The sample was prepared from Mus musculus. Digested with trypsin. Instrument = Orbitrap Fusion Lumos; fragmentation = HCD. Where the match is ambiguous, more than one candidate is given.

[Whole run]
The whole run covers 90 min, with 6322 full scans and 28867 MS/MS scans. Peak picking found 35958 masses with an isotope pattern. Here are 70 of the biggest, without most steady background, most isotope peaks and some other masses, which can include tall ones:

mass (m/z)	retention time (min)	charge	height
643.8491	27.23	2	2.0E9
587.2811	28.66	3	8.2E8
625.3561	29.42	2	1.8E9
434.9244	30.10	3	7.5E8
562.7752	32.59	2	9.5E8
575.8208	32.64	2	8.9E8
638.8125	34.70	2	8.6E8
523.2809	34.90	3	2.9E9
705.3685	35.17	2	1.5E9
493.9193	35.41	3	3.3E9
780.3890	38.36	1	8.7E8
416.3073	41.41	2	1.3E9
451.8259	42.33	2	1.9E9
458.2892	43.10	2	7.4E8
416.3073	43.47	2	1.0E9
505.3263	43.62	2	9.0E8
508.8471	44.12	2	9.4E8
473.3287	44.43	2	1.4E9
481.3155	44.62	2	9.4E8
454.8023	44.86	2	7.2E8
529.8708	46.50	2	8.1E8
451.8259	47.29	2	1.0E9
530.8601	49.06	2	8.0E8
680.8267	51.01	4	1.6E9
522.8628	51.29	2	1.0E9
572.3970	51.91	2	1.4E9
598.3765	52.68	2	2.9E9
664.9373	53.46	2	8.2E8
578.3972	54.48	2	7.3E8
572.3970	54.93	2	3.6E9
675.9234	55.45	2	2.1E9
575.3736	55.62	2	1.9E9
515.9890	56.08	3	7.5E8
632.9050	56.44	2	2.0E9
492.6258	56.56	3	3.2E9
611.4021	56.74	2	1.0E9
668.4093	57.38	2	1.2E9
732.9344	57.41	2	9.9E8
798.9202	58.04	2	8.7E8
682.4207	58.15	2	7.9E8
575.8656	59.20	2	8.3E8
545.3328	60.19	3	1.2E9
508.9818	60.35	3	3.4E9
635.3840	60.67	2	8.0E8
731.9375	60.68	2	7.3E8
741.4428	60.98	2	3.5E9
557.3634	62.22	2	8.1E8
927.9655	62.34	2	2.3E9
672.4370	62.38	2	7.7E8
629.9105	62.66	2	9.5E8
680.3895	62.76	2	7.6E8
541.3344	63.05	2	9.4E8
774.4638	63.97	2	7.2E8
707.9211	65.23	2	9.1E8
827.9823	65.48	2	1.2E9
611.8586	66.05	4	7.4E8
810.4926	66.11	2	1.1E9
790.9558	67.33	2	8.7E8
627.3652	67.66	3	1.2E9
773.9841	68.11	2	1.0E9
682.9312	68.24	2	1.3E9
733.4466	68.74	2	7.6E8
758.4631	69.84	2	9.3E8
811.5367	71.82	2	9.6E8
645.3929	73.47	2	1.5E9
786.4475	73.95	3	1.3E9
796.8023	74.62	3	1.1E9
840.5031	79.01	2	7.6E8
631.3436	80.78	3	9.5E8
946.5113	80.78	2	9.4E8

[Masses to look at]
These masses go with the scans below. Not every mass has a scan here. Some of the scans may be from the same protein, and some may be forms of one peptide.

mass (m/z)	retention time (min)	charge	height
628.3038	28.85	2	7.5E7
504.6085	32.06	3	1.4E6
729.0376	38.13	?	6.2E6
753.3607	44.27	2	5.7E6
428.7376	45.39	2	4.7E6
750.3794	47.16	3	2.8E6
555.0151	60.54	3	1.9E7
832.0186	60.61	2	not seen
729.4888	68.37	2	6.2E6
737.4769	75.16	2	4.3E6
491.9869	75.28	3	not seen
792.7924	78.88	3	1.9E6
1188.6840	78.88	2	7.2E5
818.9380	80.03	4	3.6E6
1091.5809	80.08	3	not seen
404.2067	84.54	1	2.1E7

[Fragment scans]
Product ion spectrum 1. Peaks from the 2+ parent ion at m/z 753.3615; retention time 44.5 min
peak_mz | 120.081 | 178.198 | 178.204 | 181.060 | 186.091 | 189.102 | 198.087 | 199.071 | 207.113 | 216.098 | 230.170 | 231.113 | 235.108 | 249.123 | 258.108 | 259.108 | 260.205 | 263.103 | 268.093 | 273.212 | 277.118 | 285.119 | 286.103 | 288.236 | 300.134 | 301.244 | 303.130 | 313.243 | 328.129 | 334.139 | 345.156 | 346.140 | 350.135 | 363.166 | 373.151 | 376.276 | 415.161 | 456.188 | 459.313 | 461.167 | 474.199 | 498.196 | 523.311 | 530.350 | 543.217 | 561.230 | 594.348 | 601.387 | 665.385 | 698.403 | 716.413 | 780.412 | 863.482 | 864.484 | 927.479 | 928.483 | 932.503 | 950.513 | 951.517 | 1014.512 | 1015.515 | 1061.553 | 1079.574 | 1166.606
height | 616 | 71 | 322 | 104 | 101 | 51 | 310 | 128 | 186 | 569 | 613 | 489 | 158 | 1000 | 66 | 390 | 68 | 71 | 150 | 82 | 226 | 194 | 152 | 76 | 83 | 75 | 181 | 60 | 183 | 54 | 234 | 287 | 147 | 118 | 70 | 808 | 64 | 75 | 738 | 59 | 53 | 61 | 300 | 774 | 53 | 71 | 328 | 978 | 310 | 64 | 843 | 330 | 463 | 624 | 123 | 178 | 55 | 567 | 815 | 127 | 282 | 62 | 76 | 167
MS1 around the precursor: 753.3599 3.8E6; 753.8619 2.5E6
What each peak is: 249.123 [a2], 601.387 [y4-64], 716.413 [y5-64], 376.276 [y1], 530.350 [y3-64], 459.313 [y2-64], 120.081 [F immonium], 230.170 [tag ion], 950.513 [y7-64], 863.482 [y6-64], 259.108 [b2-18], 780.412 [y5], 594.348 [y3], 665.385 [y4], 523.311 [y2], 346.140 [b3-18], 345.156 [internal FSQ-18], 277.118 [b2], 285.119 [internal SQS-18], 303.130 [internal SQS], 350.135 [internal SFD], 1014.512 [y7], 927.479 [y6], 363.166 [internal FSQ], 561.230 [b5-18], 258.108 [internal DAA], 334.139 [internal FDA], 474.199 [b4-18]
Rank 1: EFSQSFDAAM[+15.9949]K[+229.1629] (confidence 0.99)
From: Ubiquitin carboxyl-terminal hydrolase isozyme L5 (Uchl5, Q9WUP7)

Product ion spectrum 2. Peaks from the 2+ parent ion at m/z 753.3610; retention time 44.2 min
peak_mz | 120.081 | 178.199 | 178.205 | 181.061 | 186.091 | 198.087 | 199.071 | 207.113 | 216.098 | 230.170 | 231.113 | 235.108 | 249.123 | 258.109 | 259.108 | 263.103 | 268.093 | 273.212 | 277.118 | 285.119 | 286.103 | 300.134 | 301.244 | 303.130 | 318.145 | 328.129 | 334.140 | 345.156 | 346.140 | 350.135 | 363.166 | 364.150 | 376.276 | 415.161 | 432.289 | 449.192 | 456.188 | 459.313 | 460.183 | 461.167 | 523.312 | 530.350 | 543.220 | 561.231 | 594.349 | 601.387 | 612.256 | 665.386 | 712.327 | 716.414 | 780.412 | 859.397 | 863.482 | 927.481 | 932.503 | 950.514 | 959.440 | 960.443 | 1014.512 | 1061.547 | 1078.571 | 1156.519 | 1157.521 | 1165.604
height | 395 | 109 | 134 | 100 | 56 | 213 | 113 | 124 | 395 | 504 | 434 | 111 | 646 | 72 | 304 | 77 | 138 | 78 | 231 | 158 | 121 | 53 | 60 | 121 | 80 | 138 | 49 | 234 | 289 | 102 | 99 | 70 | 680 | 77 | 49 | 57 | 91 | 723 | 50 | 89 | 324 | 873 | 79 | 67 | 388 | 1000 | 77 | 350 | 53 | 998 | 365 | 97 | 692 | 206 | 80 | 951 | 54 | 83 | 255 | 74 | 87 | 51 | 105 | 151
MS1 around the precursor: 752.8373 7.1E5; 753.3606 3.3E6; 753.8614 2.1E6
Same precursor as scan 1 and at about the same time. The peaks in common include scan 1's b2, y1, y2, y3, y4, y5, y6 and y7.
What each peak is: 601.387 [y4-64], 716.414 [y5-64], 950.514 [y7-64], 530.350 [y3-64], 459.313 [y2-64], 863.482 [y6-64], 376.276 [y1], 249.123 [a2], 230.170 [tag ion], 120.081 [F immonium], 594.349 [y3], 780.412 [y5], 665.386 [y4], 523.312 [y2], 259.108 [b2-18], 346.140 [b3-18], 1014.512 [y7], 345.156 [internal FSQ-18], 277.118 [b2], 927.481 [y6], 285.119 [internal SQS-18], 1165.604 [y9-64], 303.130 [internal SQS], 350.135 [internal SFD], 363.166 [internal FSQ], 1078.571 [y8-64], 258.109 [internal DAA], 364.150 [b3], 561.231 [b5-18], 334.140 [internal FDA]
Rank 1: EFSQSFDAAM[+15.9949]K[+229.1629] (confidence 0.99)
From: Ubiquitin carboxyl-terminal hydrolase isozyme L5 (Uchl5, Q9WUP7)

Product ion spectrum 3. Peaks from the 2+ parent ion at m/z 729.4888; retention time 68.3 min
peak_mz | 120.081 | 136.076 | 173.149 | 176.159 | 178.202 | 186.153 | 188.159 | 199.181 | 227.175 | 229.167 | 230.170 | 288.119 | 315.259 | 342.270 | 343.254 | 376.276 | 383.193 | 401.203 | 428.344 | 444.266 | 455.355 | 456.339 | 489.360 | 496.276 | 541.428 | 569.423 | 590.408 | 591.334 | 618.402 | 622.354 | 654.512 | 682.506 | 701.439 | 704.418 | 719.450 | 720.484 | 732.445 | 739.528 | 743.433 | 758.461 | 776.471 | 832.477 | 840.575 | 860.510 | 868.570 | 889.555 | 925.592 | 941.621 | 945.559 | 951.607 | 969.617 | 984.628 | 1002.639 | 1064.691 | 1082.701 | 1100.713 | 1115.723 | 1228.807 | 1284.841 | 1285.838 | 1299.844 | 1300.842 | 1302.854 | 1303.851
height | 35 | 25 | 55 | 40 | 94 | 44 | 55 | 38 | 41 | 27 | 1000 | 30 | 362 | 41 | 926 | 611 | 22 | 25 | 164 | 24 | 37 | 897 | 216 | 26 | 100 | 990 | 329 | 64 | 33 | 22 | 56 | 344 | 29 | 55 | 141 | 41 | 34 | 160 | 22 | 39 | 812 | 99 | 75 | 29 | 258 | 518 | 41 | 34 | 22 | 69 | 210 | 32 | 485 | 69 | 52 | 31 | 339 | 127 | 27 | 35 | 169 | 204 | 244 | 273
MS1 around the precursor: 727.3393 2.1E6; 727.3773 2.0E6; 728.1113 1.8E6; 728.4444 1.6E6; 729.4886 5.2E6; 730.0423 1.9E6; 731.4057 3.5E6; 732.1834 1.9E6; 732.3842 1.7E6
What each peak is: 230.170 [tag ion], 569.423 [b3], 343.254 [b1], 456.339 [b2], 776.471 [y5], 376.276 [y1], 889.555 [y6], 1002.639 [y7], 315.259 [a1], 682.506 [b4], 1115.723 [y8], 590.408 [y3], 868.570 [b6], 489.360 [y2], 969.617 [b7], 428.344 [a2], 739.528 [b5], 719.450 [y4], 541.428 [a3], 840.575 [a6], 951.607 [b7-18], 1064.691 [b8-18], 654.512 [a4], 1082.701 [b8], 720.484 [precursor-18^2+], 227.175 [internal IL], 758.461 [y5-18], 199.181 [internal IL-28], 941.621 [a7], 984.628 [y7-18], 288.119 [internal GET], 701.439 [y4-18], 401.203 [internal IGET]
Rank 1: [+229.1629]-LILIGETIK[+229.1629] (confidence 0.99)
From: Prostaglandin G/H synthase 1 (Ptgs1, P22437) (or a close relative)

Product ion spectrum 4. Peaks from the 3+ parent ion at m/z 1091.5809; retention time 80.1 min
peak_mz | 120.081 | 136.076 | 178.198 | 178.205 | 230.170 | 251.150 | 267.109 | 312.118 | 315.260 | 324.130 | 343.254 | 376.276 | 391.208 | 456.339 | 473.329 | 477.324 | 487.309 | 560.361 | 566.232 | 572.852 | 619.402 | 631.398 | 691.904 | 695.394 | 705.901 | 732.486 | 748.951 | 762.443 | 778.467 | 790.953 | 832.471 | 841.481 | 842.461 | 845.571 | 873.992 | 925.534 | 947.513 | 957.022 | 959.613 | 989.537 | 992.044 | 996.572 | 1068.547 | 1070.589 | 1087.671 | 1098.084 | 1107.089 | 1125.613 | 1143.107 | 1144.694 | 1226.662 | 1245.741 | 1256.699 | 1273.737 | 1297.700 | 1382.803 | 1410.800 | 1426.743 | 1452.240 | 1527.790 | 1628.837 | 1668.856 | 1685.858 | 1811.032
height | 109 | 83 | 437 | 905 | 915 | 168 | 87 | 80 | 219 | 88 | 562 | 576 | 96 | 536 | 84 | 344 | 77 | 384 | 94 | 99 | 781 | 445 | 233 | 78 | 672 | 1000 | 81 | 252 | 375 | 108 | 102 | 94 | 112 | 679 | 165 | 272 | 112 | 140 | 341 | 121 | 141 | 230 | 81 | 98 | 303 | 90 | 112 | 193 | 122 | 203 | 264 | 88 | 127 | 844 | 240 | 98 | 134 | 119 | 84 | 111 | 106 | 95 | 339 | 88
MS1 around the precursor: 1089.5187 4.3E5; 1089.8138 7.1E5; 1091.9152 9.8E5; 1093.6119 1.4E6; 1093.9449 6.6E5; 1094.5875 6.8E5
What each peak is: 732.486 [b4], 230.170 [tag ion], 1273.737 [b9], 619.402 [b3], 845.571 [b5], 705.901 [b10^2+], 376.276 [y1], 343.254 [b1], 456.339 [b2], 631.398 [y4-64], 560.361 [y3-64], 778.467 [y5-64], 477.324 [y2], 959.613 [b6], 1685.858 [y14-64], 1087.671 [b7], 925.534 [y6-64], 1226.662 [y9-64], 762.443 [b11^2+], 1297.700 [y10-64], 996.572 [y7-64], 315.260 [a1], 1144.694 [b8], 1125.613 [y8-64], 251.150 [internal HL], 992.044 [b16^2+], 1410.800 [b10], 1256.699 [b9-17], 989.537 [y6], 1426.743 [y11-64], 1107.089 [b18^2+], 842.461 [y5], 947.513 [b15-18^2+], 1527.790 [y12-64], 120.081 [F immonium], 790.953 [b12^2+], 1628.837 [y13-64], 832.471 [b13-18^2+], 1382.803 [a10], 841.481 [b13^2+], 1098.084 [b18-18^2+], 324.130 [internal GEH], 1245.741 [a9], 267.109 [internal EH], 136.076 [Y immonium], 695.394 [y4]
Rank 1: [+229.1629]-ILYLINQGEHLGTTEATEAFFAM[+15.9949]TK[+229.1629] (confidence 0.99)
From: Coatomer subunit gamma-1 (Copg1, Q9QZE5)

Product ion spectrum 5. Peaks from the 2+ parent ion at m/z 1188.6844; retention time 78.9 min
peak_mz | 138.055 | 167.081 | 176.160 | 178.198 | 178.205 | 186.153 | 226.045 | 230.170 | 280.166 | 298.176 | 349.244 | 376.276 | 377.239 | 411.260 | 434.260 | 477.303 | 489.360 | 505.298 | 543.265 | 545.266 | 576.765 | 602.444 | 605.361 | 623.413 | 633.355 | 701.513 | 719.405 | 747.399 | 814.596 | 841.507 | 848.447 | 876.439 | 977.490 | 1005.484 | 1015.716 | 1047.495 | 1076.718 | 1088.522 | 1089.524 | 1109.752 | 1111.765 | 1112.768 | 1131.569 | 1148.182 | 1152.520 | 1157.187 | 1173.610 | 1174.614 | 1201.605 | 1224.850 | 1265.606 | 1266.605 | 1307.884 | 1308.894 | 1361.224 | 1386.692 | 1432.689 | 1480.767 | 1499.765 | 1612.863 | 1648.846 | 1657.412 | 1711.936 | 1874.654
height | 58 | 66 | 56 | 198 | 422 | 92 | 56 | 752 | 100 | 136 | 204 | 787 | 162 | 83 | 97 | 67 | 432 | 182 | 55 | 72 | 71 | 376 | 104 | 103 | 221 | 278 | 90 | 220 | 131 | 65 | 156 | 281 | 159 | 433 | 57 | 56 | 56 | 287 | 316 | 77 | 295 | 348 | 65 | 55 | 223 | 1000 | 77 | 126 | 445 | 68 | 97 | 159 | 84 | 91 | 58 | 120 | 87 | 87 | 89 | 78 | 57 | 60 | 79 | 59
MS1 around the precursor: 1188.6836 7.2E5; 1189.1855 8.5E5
What each peak is: 376.276 [y1], 230.170 [tag ion], 1201.605 [b9-64], 1005.484 [b7], 489.360 [y2], 602.444 [y3], 1112.768 [y8 isotope], 1089.524 [b8-64 isotope], 1111.765 [y8], 1088.522 [b8-64], 876.439 [b6], 701.513 [y4], 1152.520 [b8], 633.355 [b4], 747.399 [b5], 349.244 [a1], 505.298 [b3], 377.239 [b1], 977.490 [a7], 848.447 [a6], 298.176 [internal LPS], 814.596 [y5], 605.361 [a4], 623.413 [internal PSILVL], 280.166 [internal LPS-18], 434.260 [b2], 1265.606 [b9], 1308.894 [y10-64 isotope], 719.405 [a5], 1307.884 [y10-64], 411.260 [internal LPSI], 1224.850 [y9], 477.303 [a3]
Rank 1: [+229.1629]-FGAQNEEM[+15.9949]LPSILVLLK[+229.1629] (confidence 0.99)
From: Coatomer subunit gamma-1 (Copg1, Q9QZE5)

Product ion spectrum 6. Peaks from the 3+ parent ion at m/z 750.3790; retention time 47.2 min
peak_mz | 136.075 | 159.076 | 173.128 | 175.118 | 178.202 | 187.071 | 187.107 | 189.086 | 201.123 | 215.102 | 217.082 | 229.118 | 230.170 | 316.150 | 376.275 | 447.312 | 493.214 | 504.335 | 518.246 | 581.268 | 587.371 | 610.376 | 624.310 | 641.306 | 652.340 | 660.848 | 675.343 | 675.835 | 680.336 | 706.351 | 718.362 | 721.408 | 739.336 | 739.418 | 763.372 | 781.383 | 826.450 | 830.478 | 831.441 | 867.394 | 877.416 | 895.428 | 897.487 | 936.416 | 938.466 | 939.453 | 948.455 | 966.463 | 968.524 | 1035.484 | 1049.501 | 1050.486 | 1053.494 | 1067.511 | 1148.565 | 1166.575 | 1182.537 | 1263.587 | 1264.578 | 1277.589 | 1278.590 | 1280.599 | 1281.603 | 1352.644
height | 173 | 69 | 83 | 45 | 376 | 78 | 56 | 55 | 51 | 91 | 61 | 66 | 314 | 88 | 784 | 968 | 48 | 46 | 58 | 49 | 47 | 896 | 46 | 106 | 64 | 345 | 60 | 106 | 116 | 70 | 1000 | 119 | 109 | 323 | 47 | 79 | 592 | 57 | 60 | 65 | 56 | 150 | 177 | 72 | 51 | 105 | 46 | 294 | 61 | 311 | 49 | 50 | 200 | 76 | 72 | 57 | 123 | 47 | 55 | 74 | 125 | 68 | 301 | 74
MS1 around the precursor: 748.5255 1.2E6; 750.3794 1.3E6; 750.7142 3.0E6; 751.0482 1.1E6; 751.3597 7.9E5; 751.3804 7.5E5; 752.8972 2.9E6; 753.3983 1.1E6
What each peak is: 447.312 [y2], 610.376 [y3], 376.275 [y1], 826.450 [y5], 739.418 [y4], 230.170 [tag ion], 1035.484 [b10-18], 1281.603 [b12], 966.463 [b9], 1053.494 [b10], 897.487 [y6], 136.075 [Y immonium], 895.428 [b8], 721.408 [y4-18], 680.336 [b6], 641.306 [b12^2+], 215.102 [b2], 316.150 [internal SLD], 173.128 [internal SL-28], 781.383 [b7], 187.071 [internal DA], 1352.644 [b13], 1148.565 [b11-18], 159.076 [internal AS], 229.118 [internal LD], 652.340 [a6], 217.082 [internal SE], 968.524 [y7], 518.246 [b10-18^2+], 1166.575 [b11], 187.107 [a2], 877.416 [b8-18], 1264.578 [b12-17], 189.086 [internal SE-28], 938.466 [a9], 201.123 [internal SL], 1263.587 [b12-18], 763.372 [b7-18], 948.455 [b9-18]
Rank 1: VDQSLHTNASLDAASEYAK[+229.1629] (confidence 0.99)
From: Neurolysin, mitochondrial (Nln, Q91YP2)

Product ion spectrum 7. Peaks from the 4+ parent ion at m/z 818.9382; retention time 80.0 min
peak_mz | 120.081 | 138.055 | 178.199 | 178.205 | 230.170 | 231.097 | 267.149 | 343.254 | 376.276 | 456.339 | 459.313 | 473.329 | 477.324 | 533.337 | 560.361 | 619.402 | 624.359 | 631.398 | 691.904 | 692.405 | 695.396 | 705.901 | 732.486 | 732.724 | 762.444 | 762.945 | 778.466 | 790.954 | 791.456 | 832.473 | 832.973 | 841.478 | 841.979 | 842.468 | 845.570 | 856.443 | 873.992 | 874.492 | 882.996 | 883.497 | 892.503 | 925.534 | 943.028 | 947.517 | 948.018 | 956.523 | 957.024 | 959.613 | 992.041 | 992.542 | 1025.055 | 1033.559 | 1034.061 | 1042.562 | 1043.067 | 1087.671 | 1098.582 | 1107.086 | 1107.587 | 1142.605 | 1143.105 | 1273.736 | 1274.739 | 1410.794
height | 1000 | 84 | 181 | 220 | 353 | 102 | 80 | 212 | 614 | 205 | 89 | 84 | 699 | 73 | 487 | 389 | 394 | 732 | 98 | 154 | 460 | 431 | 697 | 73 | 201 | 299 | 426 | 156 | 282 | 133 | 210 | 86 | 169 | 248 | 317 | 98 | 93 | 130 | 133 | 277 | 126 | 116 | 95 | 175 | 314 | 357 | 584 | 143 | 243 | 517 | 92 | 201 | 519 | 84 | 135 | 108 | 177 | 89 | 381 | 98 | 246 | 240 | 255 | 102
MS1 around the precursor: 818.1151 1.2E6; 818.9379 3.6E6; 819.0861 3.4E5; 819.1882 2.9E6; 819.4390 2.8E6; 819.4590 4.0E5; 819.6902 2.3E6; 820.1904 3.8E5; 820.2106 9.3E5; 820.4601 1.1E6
Same neutral mass as scan 4, at another charge and at about the same time. Shared peaks include that scan's b12^2+, b13^2+, b16^2+, b18^2+, y1, y2, y4 and y5.
What each peak is: 120.081 [F immonium], 631.398 [y4-64], 477.324 [y2], 732.486 [b4], 376.276 [y1], 957.024 [b15^2+ isotope], 1034.061 [b17-17^2+], 992.542 [b16^2+ isotope], 560.361 [y3-64], 695.396 [y4], 705.901 [b10^2+], 778.466 [y5-64], 624.359 [y3], 619.402 [b3], 956.523 [b15^2+], 230.170 [tag ion], 845.570 [b5], 948.018 [b15-17^2+], 762.945 [b11^2+ isotope], 791.456 [b12^2+ isotope], 883.497 [b14-18^2+ isotope], 1274.739 [b9 isotope], 842.468 [y5], 1143.105 [b19^2+ isotope], 992.041 [b16^2+], 1273.736 [b9], 343.254 [b1], 832.973 [b13-18^2+ isotope], 456.339 [b2], 1033.559 [b17-18^2+], 762.444 [b11^2+], 1098.582 [b18-17^2+], 947.517 [b15-18^2+], 841.979 [b13^2+ isotope], 790.954 [b12^2+], 959.613 [b6], 1043.067 [b17^2+ isotope], 832.473 [b13-18^2+], 882.996 [b14-18^2+], 925.534 [y6-64], 1087.671 [b7], 1410.794 [b10], 231.097 [internal TE], 1142.605 [b19^2+], 459.313 [y2-18], 1107.086 [b18^2+], 841.478 [b13^2+], 1042.562 [b17^2+]
Rank 1: [+229.1629]-ILYLINQGEHLGTTEATEAFFAM[+15.9949]TK[+229.1629] (confidence 0.99)
From: Coatomer subunit gamma-1 (Copg1, Q9QZE5)

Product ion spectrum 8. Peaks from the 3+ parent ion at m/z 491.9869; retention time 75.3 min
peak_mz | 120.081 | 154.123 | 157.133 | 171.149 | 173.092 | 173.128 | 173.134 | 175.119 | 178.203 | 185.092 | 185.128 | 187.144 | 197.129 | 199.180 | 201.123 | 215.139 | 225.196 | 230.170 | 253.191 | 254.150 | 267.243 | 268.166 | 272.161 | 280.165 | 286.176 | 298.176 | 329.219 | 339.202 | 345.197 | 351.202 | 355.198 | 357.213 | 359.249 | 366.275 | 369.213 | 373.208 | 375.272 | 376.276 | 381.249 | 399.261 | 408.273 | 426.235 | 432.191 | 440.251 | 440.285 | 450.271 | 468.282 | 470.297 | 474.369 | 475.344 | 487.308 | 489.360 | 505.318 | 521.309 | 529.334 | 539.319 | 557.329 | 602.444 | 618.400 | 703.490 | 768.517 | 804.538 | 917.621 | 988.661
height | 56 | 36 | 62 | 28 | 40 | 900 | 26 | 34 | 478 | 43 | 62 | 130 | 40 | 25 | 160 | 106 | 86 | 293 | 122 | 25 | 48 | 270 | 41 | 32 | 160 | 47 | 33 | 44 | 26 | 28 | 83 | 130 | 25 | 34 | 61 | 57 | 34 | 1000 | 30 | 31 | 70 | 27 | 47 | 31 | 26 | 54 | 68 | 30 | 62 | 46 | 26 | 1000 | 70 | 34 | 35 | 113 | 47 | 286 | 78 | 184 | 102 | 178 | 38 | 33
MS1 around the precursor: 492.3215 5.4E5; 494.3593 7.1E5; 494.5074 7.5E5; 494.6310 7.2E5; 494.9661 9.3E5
What each peak is: 376.276 [y1], 489.360 [y2], 173.128 [a2], 230.170 [tag ion], 602.444 [y3], 268.166 [internal IAT-18], 703.490 [y4], 804.538 [y5], 201.123 [b2], 286.176 [internal IAT], 187.144 [internal TL-28], 357.213 [internal ATLA], 539.319 [b6-18], 215.139 [internal TL], 355.198 [b4-18], 468.282 [b5-18], 157.133 [internal IA-28], 185.128 [internal IA], 373.208 [b4], 557.329 [b6], 272.161 [b3], 173.092 [internal AT], 197.129 [internal TL-18], 917.621 [y6], 529.334 [a6], 988.661 [y7], 399.261 [internal IATL], 359.249 [y1-17], 254.150 [b3-18]
Rank 1: SIATLAITTLLK[+229.1629] (confidence 0.99)
From: Coatomer subunit gamma-1 (Copg1, Q9QZE5) (or a close relative)

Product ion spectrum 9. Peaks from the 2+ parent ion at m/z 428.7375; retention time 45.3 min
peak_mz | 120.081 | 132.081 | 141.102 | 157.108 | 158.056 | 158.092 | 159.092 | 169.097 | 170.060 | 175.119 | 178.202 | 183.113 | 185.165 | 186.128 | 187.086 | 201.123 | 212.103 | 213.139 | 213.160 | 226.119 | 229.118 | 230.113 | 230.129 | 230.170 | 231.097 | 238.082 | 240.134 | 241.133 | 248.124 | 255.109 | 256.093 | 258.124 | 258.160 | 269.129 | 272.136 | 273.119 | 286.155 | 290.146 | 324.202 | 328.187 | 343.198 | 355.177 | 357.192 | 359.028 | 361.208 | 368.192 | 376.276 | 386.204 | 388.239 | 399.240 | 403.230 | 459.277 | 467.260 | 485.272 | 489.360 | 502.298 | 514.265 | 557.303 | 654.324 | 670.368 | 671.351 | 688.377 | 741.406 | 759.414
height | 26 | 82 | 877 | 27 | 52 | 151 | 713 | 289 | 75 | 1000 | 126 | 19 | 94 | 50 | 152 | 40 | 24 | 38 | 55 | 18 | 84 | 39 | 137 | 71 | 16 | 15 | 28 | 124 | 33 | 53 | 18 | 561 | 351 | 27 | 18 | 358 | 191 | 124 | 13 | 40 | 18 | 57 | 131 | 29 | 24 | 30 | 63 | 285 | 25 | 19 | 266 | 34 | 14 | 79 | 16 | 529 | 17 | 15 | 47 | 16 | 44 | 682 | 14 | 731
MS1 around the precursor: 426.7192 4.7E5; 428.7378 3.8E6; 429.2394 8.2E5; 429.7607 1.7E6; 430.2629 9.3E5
What each peak is: none made
Rank 1: unidentified

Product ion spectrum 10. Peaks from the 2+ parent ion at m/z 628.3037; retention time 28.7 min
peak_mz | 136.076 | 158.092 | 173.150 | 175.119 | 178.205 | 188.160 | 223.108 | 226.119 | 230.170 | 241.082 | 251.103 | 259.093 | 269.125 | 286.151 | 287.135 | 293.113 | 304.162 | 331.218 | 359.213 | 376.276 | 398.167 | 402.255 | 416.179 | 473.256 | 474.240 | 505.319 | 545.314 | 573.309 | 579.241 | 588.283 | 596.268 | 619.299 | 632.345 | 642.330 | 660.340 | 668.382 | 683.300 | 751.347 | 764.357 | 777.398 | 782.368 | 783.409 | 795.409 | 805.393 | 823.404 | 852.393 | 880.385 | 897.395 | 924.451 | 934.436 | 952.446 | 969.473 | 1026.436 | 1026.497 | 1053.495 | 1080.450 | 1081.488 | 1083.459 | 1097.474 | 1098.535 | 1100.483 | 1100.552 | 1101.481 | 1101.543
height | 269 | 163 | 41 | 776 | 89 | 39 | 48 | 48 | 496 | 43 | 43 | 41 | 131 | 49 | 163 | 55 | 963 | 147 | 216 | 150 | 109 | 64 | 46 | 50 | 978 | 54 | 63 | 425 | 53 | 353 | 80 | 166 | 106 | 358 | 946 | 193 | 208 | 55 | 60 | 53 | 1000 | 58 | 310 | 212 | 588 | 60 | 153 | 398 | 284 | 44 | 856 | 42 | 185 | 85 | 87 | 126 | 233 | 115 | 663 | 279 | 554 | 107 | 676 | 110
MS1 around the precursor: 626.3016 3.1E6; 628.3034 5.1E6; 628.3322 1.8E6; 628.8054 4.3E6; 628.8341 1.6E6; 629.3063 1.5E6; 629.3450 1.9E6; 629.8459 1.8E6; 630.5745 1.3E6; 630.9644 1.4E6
What each peak is: 782.368 [y6], 474.240 [b2], 304.162 [y2], 660.340 [b4], 952.446 [b6], 175.119 [y1], 823.404 [b5], 230.170 [tag ion], 573.309 [b3], 897.395 [y7], 642.330 [b4-18], 795.409 [a5], 924.451 [a6], 136.076 [Y immonium], 1081.488 [b7], 359.213 [b1], 805.393 [b5-18], 683.300 [y5], 619.299 [precursor-18^2+], 287.135 [y2-17], 158.092 [y1-17], 331.218 [a1], 632.345 [a4], 1053.495 [a7], 596.268 [y4], 545.314 [a3], 764.357 [y6-18], 293.113 [internal YE], 579.241 [y4-17], 286.151 [y2-18], 223.108 [internal SY-28], 416.179 [y3-17], 934.436 [b6-18], 251.103 [internal SY], 241.082 [internal EE-18], 259.093 [internal EE]
Rank 1: [+229.1629]-EDVSYEER (confidence 0.99)
From: Heme-binding protein 1 (Hebp1, Q9R257)

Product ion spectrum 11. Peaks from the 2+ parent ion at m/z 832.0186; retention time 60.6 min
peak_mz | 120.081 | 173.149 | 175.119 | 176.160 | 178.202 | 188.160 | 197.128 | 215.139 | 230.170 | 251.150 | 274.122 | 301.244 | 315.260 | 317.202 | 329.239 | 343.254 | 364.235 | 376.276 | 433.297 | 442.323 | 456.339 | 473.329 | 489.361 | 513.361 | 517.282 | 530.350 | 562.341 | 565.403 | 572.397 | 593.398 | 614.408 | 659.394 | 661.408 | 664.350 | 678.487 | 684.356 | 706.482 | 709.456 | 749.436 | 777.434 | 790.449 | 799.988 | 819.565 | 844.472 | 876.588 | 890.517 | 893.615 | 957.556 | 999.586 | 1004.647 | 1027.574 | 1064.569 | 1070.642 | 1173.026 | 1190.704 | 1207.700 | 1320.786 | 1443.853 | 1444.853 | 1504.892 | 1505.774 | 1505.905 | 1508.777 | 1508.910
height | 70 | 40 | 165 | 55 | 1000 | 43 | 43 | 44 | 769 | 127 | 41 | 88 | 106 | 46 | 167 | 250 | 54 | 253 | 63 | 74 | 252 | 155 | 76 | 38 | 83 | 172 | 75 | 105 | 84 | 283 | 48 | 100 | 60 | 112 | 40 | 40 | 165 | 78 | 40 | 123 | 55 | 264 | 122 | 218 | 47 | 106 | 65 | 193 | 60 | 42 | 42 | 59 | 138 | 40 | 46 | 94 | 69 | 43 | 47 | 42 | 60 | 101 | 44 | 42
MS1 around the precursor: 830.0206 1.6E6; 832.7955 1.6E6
What each peak is: 230.170 [tag ion], 593.398 [b3], 376.276 [y1], 456.339 [b2], 343.254 [b1], 844.472 [y6], 957.556 [y7], 530.350 [y3], 706.482 [b4], 473.329 [y2], 1070.642 [y8], 819.565 [b5], 315.260 [a1], 565.403 [a3], 659.394 [y4], 1207.700 [y9], 1320.786 [y10], 364.235 [internal LHL], 876.588 [b6], 1190.704 [b9], 1004.647 [b7], 678.487 [a4]
Rank 1: [+229.1629]-ILHLLGQEGPK[+229.1629] (confidence 0.99)
From: Coatomer subunit gamma-1 (Copg1, Q9QZE5)

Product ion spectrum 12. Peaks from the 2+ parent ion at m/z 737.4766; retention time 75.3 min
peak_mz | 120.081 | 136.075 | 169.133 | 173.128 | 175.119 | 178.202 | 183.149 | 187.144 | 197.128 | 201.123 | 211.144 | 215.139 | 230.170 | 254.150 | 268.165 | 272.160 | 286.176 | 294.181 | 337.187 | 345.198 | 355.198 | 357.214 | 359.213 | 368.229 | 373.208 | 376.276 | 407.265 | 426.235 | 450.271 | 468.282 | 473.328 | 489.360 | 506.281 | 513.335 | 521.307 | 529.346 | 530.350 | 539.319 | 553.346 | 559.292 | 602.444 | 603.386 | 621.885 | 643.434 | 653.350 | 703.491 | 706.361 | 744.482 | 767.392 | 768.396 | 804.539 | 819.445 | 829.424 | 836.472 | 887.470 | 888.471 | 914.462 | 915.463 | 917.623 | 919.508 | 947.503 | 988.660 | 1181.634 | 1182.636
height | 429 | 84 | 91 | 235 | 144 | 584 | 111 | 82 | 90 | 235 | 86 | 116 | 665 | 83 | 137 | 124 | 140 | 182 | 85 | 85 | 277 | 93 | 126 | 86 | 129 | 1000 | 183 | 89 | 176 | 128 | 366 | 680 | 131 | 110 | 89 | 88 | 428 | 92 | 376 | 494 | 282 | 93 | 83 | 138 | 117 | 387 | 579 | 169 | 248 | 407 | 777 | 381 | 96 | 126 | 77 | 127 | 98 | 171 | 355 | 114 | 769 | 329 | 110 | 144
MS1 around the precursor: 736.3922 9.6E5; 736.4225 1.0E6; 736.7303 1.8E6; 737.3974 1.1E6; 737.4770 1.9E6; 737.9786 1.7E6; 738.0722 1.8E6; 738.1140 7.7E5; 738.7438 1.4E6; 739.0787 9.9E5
The same neutral mass as scan 8, in a different charge state and at about the same time. The peaks in common include scan 8's b4, y1, y2, y3, y4, y5, y6 and y7.
What each peak is: 376.276 [y1], 804.539 [y5], 489.360 [y2], 230.170 [tag ion], 703.491 [y4], 917.623 [y6], 988.660 [y7], 602.444 [y3], 355.198 [b4-18], 173.128 [a2], 201.123 [b2], 286.176 [internal IAT], 268.165 [internal IAT-18], 373.208 [b4], 468.282 [b5-18], 272.160 [b3], 357.214 [internal ATLA], 539.319 [b6-18], 254.150 [b3-18]
Rank 1: SIATLAITTLLK[+229.1629] (confidence 0.99)
From: Coatomer subunit gamma-1 (Copg1, Q9QZE5) (or a close relative)

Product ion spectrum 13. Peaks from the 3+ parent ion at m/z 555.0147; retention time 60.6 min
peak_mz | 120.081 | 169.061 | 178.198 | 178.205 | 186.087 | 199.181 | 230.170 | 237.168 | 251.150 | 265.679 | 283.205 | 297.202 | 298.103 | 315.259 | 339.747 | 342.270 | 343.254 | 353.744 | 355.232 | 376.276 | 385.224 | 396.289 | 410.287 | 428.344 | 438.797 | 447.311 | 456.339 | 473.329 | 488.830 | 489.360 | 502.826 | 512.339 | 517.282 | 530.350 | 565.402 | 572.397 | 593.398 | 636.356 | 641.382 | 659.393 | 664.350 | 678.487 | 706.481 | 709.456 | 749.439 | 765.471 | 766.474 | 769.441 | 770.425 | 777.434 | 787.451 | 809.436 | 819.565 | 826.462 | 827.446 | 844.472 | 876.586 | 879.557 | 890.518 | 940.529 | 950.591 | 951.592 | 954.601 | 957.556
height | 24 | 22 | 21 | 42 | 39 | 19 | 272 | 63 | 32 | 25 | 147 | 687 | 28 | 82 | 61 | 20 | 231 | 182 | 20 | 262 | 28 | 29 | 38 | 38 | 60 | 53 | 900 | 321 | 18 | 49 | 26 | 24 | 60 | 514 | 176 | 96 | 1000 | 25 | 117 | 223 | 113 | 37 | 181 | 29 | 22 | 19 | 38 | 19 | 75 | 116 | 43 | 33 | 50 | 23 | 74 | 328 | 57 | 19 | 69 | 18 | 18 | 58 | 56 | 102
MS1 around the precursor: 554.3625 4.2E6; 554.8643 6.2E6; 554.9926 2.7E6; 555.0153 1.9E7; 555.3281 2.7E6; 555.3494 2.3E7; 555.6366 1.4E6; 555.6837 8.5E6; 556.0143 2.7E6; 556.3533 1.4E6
Same neutral mass as scan 11, at another charge and at about the same time. Recurring here: that scan's b5, b6, y1, y2, y3, y4, y6 and y7.
What each peak is: 593.398 [b3], 456.339 [b2], 297.202 [b3^2+], 530.350 [y3], 844.472 [y6], 473.329 [y2], 230.170 [tag ion], 376.276 [y1], 343.254 [b1], 659.393 [y4], 353.744 [b4^2+], 706.481 [b4], 565.402 [a3], 641.382 [y4-18], 957.556 [y7], 315.259 [a1], 770.425 [y5-17], 827.446 [y6-17], 237.168 [y2^2+], 438.797 [b6^2+], 876.586 [b6], 819.565 [b5], 787.451 [y5], 186.087 [internal GQ], 410.287 [b5^2+], 428.344 [a2], 678.487 [a4], 251.150 [internal LH], 385.224 [y5-18^2+], 502.826 [b7^2+], 265.679 [y3^2+], 512.339 [y3-18], 826.462 [y6-18], 769.441 [y5-18], 940.529 [y7-17]
Rank 1: [+229.1629]-ILHLLGQEGPK[+229.1629] (confidence 0.99)
From: Coatomer subunit gamma-1 (Copg1, Q9QZE5)

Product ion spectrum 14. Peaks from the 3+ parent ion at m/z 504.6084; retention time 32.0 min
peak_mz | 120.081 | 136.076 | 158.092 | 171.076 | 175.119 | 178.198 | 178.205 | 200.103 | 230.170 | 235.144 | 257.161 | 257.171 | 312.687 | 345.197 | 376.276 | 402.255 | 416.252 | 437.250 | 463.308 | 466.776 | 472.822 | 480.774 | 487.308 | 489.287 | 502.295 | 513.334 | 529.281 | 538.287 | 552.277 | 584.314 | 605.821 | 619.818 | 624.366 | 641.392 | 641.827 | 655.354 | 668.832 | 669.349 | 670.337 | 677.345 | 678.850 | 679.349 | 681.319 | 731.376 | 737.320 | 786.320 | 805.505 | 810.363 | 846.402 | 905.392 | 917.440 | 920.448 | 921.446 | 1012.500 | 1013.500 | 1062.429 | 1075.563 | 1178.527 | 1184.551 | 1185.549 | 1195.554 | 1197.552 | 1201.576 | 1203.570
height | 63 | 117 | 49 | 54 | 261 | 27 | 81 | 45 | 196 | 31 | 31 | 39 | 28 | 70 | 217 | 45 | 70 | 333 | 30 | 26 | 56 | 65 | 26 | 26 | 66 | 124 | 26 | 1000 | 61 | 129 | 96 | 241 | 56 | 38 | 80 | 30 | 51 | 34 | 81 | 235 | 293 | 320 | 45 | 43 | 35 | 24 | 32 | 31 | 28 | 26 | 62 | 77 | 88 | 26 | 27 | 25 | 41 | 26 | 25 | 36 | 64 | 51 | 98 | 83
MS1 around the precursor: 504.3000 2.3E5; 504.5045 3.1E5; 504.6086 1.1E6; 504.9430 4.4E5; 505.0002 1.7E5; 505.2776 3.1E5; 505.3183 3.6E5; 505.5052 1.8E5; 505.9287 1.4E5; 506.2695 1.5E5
What each peak is: 538.287 [b5^2+], 437.250 [y3], 175.119 [y1], 619.818 [b6^2+], 230.170 [tag ion], 584.314 [y7^2+], 136.076 [Y immonium], 416.252 [b3^2+], 345.197 [b1], 480.774 [b4^2+], 552.277 [y4], 158.092 [y1-17], 681.319 [y5], 731.376 [internal K[+229.1629]EED], 1075.563 [b5], 669.349 [b7^2+], 810.363 [y6], 257.161 [y2-17], 529.281 [b5-18^2+], 487.308 [internal K[+229.1629]E]
Rank 1: [+229.1629]-DK[+229.1629]EEDYVR (confidence 0.99)
From: Ribonuclease H2 subunit B (Rnaseh2b, Q80ZV0)

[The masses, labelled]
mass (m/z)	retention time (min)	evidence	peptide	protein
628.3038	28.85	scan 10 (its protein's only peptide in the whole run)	[+229.1629]-EDVSYEER	Hebp1 (rests on one peptide)
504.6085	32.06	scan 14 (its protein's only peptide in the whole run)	[+229.1629]-DK[+229.1629]EEDYVR	Rnaseh2b (rests on one peptide)
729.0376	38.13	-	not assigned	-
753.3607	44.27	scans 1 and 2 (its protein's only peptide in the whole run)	EFSQSFDAAM[+15.9949]K[+229.1629]	Uchl5 (rests on one peptide)
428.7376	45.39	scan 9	not assigned	-
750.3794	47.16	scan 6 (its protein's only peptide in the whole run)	VDQSLHTNASLDAASEYAK[+229.1629]	Nln (rests on one peptide)
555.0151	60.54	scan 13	[+229.1629]-ILHLLGQEGPK[+229.1629]	Copg1
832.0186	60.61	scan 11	[+229.1629]-ILHLLGQEGPK[+229.1629]	Copg1
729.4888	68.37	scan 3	[+229.1629]-LILIGETIK[+229.1629]	Ptgs1 (or a close relative)
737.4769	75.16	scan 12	SIATLAITTLLK[+229.1629]	Copg1 (or a close relative)
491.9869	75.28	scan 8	SIATLAITTLLK[+229.1629]	Copg1 (or a close relative)
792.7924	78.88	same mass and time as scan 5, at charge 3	[+229.1629]-FGAQNEEM[+15.9949]LPSILVLLK[+229.1629]	Copg1
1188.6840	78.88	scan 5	[+229.1629]-FGAQNEEM[+15.9949]LPSILVLLK[+229.1629]	Copg1
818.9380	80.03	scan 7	[+229.1629]-ILYLINQGEHLGTTEATEAFFAM[+15.9949]TK[+229.1629]	Copg1
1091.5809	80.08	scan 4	[+229.1629]-ILYLINQGEHLGTTEATEAFFAM[+15.9949]TK[+229.1629]	Copg1
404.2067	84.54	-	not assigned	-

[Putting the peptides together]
- Scans 4, 5, 7, 8, 11, 12 and 13: 4 peptides of Coatomer subunit gamma-1 (Copg1, Q9QZE5). These scans cover residues 51-75, 339-350, 455-465 and 498-514 of its 874 residues. 1 of the peptides could also come from a close relative.